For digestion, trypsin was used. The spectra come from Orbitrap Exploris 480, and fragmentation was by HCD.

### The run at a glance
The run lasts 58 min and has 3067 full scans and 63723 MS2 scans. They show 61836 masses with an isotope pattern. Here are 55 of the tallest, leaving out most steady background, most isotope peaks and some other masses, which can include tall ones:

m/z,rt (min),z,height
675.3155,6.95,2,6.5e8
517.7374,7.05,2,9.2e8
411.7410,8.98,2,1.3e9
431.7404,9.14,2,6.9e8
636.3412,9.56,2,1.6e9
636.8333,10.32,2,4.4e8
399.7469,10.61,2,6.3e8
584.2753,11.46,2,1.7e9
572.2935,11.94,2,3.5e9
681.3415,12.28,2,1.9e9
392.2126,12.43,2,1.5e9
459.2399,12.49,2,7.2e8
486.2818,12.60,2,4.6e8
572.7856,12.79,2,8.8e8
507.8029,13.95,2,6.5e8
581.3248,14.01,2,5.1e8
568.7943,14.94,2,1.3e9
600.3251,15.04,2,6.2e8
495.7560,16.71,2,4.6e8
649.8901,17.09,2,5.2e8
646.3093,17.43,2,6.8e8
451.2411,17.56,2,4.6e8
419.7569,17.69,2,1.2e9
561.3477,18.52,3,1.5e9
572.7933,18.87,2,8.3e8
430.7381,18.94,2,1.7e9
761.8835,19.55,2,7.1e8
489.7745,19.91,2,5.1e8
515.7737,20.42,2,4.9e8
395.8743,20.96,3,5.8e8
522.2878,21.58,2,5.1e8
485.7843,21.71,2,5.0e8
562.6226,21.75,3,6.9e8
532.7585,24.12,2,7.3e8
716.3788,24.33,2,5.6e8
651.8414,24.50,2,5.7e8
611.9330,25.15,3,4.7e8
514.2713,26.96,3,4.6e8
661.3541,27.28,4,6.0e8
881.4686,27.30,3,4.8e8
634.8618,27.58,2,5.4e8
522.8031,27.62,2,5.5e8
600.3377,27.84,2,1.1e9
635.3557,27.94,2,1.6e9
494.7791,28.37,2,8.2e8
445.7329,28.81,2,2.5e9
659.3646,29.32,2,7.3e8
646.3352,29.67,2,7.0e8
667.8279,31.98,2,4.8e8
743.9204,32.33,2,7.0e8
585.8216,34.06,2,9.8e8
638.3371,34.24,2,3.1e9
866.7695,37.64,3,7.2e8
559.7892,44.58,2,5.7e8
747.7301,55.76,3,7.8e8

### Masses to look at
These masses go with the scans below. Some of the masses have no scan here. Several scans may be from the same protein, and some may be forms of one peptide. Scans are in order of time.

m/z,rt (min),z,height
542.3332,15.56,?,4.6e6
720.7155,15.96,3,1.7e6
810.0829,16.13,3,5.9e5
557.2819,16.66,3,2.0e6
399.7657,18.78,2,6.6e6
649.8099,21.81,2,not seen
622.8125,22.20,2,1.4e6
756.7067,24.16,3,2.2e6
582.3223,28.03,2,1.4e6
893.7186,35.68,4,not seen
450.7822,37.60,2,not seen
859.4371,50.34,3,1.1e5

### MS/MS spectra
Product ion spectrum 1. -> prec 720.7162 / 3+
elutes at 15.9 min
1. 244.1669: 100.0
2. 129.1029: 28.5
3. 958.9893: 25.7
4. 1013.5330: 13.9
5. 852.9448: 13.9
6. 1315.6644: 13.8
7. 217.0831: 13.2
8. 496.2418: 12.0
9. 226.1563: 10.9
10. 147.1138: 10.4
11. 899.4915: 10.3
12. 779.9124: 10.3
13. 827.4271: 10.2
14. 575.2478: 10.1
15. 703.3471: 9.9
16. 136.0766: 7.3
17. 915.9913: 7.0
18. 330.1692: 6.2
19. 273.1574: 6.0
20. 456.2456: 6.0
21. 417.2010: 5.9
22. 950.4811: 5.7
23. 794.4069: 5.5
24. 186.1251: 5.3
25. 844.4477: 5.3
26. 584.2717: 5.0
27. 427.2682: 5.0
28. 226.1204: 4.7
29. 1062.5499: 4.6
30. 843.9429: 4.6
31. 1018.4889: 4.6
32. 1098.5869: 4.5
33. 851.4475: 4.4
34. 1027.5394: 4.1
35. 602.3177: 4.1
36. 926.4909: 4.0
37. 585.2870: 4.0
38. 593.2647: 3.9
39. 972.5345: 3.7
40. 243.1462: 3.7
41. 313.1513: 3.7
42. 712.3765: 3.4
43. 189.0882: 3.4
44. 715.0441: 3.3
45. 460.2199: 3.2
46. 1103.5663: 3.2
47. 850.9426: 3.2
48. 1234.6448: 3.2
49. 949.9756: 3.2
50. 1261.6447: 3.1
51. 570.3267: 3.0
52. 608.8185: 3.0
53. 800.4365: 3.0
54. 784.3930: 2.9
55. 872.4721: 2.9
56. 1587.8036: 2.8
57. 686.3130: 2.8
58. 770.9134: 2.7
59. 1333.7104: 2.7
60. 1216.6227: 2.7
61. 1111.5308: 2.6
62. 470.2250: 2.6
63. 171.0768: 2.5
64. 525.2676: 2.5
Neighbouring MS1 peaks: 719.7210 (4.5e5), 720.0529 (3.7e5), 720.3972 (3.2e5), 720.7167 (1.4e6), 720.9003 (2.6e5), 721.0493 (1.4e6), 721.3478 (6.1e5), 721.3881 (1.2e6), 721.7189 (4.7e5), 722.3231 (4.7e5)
Plausible peptides:
1) TDISGKPTVYATVNKEPDPK (99%)
Peak annotations: 129.1029 (y1-H2O); 136.0766 (imm Y); 147.1138 (y1); 186.1251 (internal-GK); 189.0882 (a2); 217.0831 (b2); 226.1563 (y2-H2O); 243.1462 (internal-NK); 244.1669 (y2); 273.1574 (internal-SGK); 330.1692 (b3); 417.2010 (b4); 456.2456 (y4); 470.2250 (internal-KEPD); 585.2870 (y5); 602.3177 (b6); 608.8185 (b12-H2O++); 715.0441 (prec-NH3+++); 770.9134 (y14-H2O++); 779.9124 (y14++); 827.4271 (y7); 843.9429 (b16-H2O++); 844.4477 (b16-NH3++); 852.9448 (b16++); 872.4721 (y16++); 899.4915 (b9); 915.9913 (y17++); 926.4909 (y8); 949.9756 (b18-H2O++); 950.4811 (b18-NH3++); 958.9893 (b18++); 972.5345 (y18++); 1027.5394 (y9); 1062.5499 (b10); 1098.5869 (y10); 1216.6227 (b12-H2O); 1234.6448 (b12); 1261.6447 (y11); 1333.7104 (b13)

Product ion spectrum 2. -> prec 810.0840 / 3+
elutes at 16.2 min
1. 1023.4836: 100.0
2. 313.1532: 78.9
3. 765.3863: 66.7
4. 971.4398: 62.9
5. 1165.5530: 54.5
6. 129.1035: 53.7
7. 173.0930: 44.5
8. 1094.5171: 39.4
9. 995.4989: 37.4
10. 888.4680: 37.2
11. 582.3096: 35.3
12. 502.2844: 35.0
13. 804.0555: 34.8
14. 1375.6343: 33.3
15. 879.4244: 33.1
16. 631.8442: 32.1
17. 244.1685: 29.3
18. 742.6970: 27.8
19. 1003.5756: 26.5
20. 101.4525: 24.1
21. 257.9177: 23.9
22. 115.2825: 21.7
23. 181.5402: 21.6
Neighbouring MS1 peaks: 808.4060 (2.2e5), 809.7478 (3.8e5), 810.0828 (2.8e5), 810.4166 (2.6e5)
Plausible peptides:
1) TASAPAEKPAAPAVAAGSNPSYEAAK isolated at M+1 (90%)
Peak annotations: 129.1035 (y1-H2O); 173.0930 (b2); 313.1532 (b4-H2O); 582.3096 (b13++); 631.8442 (b14++); 765.3863 (y7); 879.4244 (y8); 1023.4836 (y10); 1094.5171 (y11); 1165.5530 (y12)

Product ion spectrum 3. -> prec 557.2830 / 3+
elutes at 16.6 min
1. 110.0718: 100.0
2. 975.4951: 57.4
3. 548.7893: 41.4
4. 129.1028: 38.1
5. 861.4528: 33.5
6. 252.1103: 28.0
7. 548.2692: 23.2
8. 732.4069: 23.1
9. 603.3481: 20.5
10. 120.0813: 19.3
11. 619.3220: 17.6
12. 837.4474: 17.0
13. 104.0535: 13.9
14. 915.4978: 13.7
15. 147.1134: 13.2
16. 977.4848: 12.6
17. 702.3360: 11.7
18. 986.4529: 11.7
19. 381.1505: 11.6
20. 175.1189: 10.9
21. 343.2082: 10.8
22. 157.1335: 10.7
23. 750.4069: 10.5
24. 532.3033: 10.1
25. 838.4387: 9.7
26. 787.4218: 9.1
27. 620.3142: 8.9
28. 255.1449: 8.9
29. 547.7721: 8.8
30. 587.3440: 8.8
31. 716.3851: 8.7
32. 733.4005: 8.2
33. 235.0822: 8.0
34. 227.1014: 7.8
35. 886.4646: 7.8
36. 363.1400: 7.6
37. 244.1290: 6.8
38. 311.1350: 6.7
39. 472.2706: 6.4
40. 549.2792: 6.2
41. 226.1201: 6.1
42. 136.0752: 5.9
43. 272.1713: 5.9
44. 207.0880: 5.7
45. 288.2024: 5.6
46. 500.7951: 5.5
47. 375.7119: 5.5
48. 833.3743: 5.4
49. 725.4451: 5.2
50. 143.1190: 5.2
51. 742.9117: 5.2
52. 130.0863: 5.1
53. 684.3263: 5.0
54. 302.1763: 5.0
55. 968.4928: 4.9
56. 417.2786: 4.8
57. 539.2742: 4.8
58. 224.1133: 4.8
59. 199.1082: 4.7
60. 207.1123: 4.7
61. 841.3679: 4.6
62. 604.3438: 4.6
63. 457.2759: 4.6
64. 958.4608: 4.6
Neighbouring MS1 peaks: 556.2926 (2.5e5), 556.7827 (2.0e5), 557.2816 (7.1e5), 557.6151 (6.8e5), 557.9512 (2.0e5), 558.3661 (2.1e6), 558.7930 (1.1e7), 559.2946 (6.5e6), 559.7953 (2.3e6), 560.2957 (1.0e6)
Plausible peptides:
1) DKINSGSMSFADAAKK (99%)
Peak annotations: 104.0535 (imm M); 120.0813 (imm F); 129.1028 (y1-H2O); 130.0863 (y1-NH3); 147.1134 (y1); 226.1201 (b2-H2O); 227.1014 (b2-NH3); 244.1290 (b2); 302.1763 (y6++); 375.7119 (y7++); 417.2786 (y4); 532.3033 (y5); 547.7721 (y11-H2O++); 548.2692 (y11-NH3++); 603.3481 (y6); 684.3263 (b7-H2O); 702.3360 (b7); 732.4069 (y7-H2O); 733.4005 (y7-NH3); 750.4069 (y7); 833.3743 (b8); 837.4474 (y8); 968.4928 (y9)
Apparently also in the isolation window: HNEIFEAPR (2+, m/z 556.78): 175.1189 (y1); 252.1103 (b2); 272.1713 (y2); 343.2082 (y3); 381.1505 (b3); 619.3220 (y5); 975.4951 (y8)

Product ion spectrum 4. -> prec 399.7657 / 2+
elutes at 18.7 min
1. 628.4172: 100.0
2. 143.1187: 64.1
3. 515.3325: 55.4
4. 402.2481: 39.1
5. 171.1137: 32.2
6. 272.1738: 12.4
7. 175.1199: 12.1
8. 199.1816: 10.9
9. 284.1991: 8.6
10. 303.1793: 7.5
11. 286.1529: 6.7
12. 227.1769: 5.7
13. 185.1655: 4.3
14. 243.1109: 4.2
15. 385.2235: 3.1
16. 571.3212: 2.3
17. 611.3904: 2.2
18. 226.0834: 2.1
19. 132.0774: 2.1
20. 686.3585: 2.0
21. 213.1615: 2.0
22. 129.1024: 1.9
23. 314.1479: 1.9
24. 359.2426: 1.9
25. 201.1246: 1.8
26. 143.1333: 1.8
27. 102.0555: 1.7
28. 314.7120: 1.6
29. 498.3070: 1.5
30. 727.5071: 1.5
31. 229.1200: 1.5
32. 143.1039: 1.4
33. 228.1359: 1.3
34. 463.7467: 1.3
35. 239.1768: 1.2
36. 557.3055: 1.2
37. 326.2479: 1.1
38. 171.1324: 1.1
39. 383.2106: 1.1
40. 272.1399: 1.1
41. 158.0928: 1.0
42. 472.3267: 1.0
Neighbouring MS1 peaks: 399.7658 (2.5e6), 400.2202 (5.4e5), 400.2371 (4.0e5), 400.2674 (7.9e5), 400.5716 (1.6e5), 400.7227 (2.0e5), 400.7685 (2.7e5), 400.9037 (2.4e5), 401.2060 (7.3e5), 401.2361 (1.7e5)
Plausible peptides:
1) AVLLVQR (95%)
Peak annotations: 143.1187 (a2); 158.0928 (y1-NH3); 171.1137 (b2); 175.1199 (y1); 185.1655 (internal-VL-CO); 199.1816 (internal-LL-CO); 213.1615 (internal-VL); 227.1769 (internal-LL); 228.1359 (internal-VQ); 284.1991 (b3); 286.1529 (y2-NH3); 303.1793 (y2); 314.7120 (y5++); 326.2479 (internal-VLL); 385.2235 (y3-NH3); 402.2481 (y3); 498.3070 (y4-NH3); 515.3325 (y4); 611.3904 (y5-NH3); 628.4172 (y5)

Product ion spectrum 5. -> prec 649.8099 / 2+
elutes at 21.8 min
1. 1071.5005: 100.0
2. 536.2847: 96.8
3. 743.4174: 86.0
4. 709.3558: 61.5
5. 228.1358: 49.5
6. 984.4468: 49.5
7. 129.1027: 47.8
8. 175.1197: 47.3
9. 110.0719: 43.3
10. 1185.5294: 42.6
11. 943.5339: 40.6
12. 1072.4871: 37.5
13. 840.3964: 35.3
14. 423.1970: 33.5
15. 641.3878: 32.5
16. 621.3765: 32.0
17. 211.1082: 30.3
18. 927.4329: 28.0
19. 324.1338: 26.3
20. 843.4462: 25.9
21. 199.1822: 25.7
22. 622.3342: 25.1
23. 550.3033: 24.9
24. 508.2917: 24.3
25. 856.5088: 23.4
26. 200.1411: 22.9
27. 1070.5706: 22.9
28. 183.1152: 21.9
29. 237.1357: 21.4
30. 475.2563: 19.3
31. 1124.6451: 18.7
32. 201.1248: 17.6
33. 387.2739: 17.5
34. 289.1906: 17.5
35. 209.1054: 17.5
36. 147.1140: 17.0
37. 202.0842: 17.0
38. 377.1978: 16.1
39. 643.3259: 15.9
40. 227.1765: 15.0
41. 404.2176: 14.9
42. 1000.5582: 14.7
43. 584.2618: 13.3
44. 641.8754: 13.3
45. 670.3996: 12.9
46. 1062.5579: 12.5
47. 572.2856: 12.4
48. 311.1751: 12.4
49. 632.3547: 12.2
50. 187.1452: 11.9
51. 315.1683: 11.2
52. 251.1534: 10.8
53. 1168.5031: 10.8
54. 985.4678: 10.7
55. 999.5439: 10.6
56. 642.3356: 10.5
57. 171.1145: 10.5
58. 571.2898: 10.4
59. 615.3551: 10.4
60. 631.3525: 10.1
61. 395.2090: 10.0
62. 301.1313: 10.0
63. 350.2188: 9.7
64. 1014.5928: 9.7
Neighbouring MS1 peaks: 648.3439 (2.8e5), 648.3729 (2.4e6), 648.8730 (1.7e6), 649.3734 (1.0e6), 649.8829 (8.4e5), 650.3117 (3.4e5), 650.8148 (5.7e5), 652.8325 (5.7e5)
Plausible peptides:
1) INSGSMSFADAAK (99%)
Peak annotations: 129.1027 (y1-H2O); 147.1140 (y1); 200.1411 (a2); 201.1248 (y2-NH3); 211.1082 (b2-NH3); 228.1358 (b2); 289.1906 (y3); 315.1683 (b3); 404.2176 (y4); 475.2563 (y5); 584.2618 (y12-H2O++); 709.3558 (y7); 840.3964 (y8); 927.4329 (y9); 984.4468 (y10); 1168.5031 (y12-NH3); 1185.5294 (y12)

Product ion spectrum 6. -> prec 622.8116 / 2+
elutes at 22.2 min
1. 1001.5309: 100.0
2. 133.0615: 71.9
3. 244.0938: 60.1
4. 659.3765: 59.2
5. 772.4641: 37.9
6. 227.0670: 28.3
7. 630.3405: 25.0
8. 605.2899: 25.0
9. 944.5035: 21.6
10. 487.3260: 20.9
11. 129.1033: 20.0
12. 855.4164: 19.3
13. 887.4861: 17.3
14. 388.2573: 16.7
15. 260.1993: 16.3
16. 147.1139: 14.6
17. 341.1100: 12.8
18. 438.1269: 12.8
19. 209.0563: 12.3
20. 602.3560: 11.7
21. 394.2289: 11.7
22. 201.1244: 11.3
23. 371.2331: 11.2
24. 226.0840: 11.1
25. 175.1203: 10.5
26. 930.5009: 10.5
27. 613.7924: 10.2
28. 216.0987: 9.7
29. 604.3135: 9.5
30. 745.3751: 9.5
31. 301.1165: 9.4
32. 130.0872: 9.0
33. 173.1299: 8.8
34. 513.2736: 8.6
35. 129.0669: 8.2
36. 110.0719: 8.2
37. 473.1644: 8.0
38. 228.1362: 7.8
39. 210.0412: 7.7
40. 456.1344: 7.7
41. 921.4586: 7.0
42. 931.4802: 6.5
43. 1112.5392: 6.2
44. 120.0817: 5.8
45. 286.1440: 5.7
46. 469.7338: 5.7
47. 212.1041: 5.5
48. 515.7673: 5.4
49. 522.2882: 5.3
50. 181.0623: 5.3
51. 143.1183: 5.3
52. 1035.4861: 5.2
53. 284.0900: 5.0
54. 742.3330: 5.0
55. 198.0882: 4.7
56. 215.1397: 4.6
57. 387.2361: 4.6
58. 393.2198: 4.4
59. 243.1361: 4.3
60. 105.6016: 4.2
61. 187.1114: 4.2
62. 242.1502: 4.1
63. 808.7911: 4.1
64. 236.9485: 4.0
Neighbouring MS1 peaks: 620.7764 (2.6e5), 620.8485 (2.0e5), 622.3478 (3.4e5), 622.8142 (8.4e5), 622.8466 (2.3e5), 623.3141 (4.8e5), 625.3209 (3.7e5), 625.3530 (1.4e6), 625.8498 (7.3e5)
Plausible peptides:
1) DQGGDLGDVQIK (99%)
Peak annotations: 129.1033 (y1-H2O); 130.0872 (y1-NH3); 147.1139 (y1); 216.0987 (a2); 226.0840 (b2-H2O); 227.0670 (b2-NH3); 228.1362 (internal-VQ); 242.1502 (internal-QI); 244.0938 (b2); 260.1993 (y2); 284.0900 (b3-NH3); 301.1165 (b3); 341.1100 (b4-NH3); 371.2331 (y3-NH3); 388.2573 (y3); 456.1344 (b5-NH3); 473.1644 (b5); 487.3260 (y4); 602.3560 (y5); 659.3765 (y6); 772.4641 (y7); 887.4861 (y8); 944.5035 (y9); 1001.5309 (y10)

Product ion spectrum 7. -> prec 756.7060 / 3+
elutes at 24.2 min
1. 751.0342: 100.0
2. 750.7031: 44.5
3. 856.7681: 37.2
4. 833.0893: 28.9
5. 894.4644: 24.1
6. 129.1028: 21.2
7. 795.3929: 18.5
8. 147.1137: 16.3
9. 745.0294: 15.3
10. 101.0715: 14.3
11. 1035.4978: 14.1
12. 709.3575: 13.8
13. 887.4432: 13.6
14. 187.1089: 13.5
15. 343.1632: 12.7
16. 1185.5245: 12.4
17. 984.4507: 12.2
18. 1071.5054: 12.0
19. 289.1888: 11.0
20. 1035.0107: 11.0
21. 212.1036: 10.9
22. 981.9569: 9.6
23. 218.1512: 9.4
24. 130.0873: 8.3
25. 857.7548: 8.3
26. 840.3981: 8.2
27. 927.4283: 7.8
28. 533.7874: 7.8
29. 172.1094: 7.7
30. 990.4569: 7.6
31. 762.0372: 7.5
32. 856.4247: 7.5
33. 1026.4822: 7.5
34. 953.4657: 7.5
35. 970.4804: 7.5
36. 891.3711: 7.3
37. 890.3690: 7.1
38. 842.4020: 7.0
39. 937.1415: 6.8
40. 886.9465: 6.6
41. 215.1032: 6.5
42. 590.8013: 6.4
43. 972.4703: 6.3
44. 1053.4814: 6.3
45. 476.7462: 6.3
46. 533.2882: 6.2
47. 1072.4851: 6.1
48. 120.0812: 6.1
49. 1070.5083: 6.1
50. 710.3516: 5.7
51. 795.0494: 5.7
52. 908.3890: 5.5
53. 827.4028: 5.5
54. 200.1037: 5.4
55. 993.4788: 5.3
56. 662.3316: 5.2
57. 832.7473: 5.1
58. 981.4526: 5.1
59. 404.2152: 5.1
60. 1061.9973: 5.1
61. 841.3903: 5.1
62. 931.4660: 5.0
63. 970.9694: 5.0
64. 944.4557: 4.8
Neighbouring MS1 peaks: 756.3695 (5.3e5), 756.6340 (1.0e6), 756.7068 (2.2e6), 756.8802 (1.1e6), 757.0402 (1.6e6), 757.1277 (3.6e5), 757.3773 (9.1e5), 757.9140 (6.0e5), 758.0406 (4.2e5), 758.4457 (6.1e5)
Against scan 5, this peptide measures about 969.49 Da heavier. The peaks in common include that scan's y1, y3, y4, y7, y8, y9, y10 and y12.
Plausible peptides:
1) QAEELRDKINSGSMSFADAAK (99%)
Peak annotations: 101.0715 (a1); 120.0812 (imm F); 129.1028 (y1-H2O); 130.0873 (y1-NH3); 147.1137 (y1); 172.1094 (a2); 200.1037 (b2); 218.1512 (y2); 289.1888 (y3); 404.2152 (y4); 476.7462 (b8-H2O++); 533.2882 (b9-H2O++); 533.7874 (b9-NH3++); 590.8013 (b10-NH3++); 662.3316 (b12-H2O++); 709.3575 (y7); 710.3516 (b6-NH3); 750.7031 (prec-H2O+++); 751.0342 (prec-NH3+++); 840.3981 (y8); 842.4020 (b7); 927.4283 (y9); 953.4657 (b8-NH3); 981.4526 (b18-H2O++); 981.9569 (b18-NH3++); 984.4507 (y10); 990.4569 (b18++); 1026.4822 (y19-NH3++); 1035.0107 (y19++); 1053.4814 (y11-H2O); 1185.5245 (y12)

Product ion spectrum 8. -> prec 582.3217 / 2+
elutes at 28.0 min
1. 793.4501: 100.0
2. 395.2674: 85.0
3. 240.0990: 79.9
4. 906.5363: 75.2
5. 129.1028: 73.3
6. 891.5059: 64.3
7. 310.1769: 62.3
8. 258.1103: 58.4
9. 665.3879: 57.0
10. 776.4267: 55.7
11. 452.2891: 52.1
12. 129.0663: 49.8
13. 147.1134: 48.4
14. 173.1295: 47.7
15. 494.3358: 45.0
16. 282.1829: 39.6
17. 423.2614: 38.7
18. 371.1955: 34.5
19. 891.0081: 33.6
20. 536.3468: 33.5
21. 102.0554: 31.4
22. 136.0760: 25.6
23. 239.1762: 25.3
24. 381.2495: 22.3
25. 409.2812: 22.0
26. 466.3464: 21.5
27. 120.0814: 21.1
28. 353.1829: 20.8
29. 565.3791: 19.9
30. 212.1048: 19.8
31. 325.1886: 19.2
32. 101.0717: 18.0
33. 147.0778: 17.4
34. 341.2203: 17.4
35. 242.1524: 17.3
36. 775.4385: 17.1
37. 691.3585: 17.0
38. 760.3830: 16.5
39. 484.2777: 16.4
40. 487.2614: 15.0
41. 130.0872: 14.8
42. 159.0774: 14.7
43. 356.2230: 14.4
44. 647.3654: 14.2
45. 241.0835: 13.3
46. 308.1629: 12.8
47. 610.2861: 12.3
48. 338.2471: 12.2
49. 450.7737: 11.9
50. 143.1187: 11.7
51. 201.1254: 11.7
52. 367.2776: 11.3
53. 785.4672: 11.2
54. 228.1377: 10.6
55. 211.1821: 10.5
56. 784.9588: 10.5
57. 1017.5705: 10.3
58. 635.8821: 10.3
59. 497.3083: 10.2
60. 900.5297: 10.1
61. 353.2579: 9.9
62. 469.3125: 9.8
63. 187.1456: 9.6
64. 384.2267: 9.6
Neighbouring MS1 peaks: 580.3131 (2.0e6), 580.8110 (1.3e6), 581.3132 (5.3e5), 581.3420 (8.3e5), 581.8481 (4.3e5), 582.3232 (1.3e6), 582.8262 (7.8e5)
Plausible peptides:
1) EQIQELLYK (99%)
Peak annotations: 101.0717 (imm Q); 102.0554 (a1); 129.1028 (y1-H2O); 130.0872 (y1-NH3); 136.0760 (imm Y); 147.1134 (y1); 240.0990 (b2-H2O); 241.0835 (b2-NH3); 242.1524 (internal-QI); 258.1103 (b2); 310.1769 (y2); 353.1829 (b3-H2O); 371.1955 (b3); 423.2614 (y3); 484.2777 (internal-IQEL); 536.3468 (y4); 610.2861 (b5-H2O); 665.3879 (y5); 775.4385 (y6-H2O); 776.4267 (y6-NH3); 793.4501 (y6); 906.5363 (y7); 1017.5705 (y8-NH3)

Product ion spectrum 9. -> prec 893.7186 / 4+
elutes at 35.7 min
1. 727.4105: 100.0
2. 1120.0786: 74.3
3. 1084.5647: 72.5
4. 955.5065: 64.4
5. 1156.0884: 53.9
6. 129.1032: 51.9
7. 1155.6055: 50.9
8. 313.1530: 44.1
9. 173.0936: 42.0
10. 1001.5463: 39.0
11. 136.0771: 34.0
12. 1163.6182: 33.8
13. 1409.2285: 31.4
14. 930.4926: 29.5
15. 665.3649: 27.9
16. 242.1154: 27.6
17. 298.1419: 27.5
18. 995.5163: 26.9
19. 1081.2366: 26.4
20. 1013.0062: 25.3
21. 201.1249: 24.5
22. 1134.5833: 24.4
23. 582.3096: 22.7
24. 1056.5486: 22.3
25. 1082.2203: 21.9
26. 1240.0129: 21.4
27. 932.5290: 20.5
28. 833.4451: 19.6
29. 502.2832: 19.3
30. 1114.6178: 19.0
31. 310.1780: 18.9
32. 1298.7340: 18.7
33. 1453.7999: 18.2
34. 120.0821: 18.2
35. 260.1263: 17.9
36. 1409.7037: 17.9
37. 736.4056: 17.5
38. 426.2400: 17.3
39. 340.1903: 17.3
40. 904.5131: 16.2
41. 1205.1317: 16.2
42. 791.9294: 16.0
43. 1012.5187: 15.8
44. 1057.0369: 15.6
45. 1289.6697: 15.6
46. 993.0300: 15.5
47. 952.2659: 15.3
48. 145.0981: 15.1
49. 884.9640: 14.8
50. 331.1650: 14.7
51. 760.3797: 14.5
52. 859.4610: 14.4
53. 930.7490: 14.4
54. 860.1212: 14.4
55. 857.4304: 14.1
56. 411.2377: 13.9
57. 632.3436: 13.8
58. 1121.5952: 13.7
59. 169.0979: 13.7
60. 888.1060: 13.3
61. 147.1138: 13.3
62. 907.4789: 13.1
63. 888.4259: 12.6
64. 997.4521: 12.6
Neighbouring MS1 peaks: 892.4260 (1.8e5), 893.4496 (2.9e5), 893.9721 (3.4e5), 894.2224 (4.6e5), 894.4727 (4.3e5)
Plausible peptides:
1) TASAPAEKPAAPAVAAGSNPSYEAAKEQIQELLYK (90%)
Peak annotations: 129.1032 (y1-H2O); 136.0771 (imm Y); 145.0981 (a2); 147.1138 (y1); 173.0936 (b2); 242.1154 (b3-H2O); 260.1263 (b3); 298.1419 (internal-PAE); 310.1780 (y2); 313.1530 (b4-H2O); 331.1650 (b4); 426.2400 (internal-PAEK); 582.3096 (b13++); 955.5065 (y16++); 995.5163 (b11); 1012.5187 (y17++); 1081.2366 (y31+++); 1084.5647 (y19++); 1120.0786 (y20++); 1155.6055 (y21++); 1163.6182 (b13); 1205.1317 (y22++)

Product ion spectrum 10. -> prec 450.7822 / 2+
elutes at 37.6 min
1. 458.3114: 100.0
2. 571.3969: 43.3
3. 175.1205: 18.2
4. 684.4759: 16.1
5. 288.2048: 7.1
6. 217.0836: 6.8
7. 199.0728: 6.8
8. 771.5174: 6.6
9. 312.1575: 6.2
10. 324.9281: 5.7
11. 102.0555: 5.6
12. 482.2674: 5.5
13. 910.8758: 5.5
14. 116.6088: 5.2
Plausible peptides:
1) ESLLGLLR (99%)
Peak annotations: 102.0555 (a1); 175.1205 (y1); 199.0728 (b2-H2O); 217.0836 (b2); 288.2048 (y2); 312.1575 (b3-H2O); 458.3114 (y4); 482.2674 (b5-H2O); 571.3969 (y5); 684.4759 (y6); 771.5174 (y7)

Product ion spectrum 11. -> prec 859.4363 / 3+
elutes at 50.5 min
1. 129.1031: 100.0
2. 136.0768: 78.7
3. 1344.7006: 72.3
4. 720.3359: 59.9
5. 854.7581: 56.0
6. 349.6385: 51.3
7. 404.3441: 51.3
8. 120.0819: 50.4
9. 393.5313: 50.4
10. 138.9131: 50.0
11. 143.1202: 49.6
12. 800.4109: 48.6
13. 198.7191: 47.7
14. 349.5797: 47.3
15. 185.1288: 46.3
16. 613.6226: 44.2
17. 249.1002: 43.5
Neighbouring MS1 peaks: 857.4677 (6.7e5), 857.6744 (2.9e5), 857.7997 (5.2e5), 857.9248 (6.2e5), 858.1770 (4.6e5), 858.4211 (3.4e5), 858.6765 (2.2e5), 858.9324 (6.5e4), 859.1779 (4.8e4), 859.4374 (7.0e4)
Plausible peptides: unknown

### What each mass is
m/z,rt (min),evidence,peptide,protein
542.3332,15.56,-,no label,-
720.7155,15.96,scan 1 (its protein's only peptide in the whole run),TDISGKPTVYATVNKEPDPK,Lipoprotein (A0A4P6HN66) (rests on one peptide)
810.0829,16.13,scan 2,TASAPAEKPAAPAVAAGSNPSYEAAK isolated at M+1,Peptidylprolyl isomerase (A0A4P6I182)
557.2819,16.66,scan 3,DKINSGSMSFADAAKK,Peptidylprolyl isomerase (A0A4P6I182)
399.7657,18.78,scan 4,AVLLVQR,Peptidylprolyl isomerase (A0A4P6I182)
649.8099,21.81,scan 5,INSGSMSFADAAK,Peptidylprolyl isomerase (A0A4P6I182)
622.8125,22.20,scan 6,DQGGDLGDVQIK,Peptidylprolyl isomerase (A0A4P6I182)
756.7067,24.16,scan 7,QAEELRDKINSGSMSFADAAK,Peptidylprolyl isomerase (A0A4P6I182)
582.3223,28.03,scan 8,EQIQELLYK,Peptidylprolyl isomerase (A0A4P6I182)
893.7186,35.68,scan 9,TASAPAEKPAAPAVAAGSNPSYEAAKEQIQELLYK,Peptidylprolyl isomerase (A0A4P6I182)
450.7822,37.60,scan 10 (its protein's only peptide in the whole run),ESLLGLLR,Cobalamin-binding protein (A0A4P6HN70) (rests on one peptide)
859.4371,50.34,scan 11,no label,-

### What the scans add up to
- Scans 2, 3, 4, 5, 6, 7, 8 and 9: 8 peptides of Peptidylprolyl isomerase (C3Y92_09950, A0A4P6I182, Solidesulfovibrio carbinolicus). These scans cover residues 197-218, 226-237 and 265-306 of its 330 residues.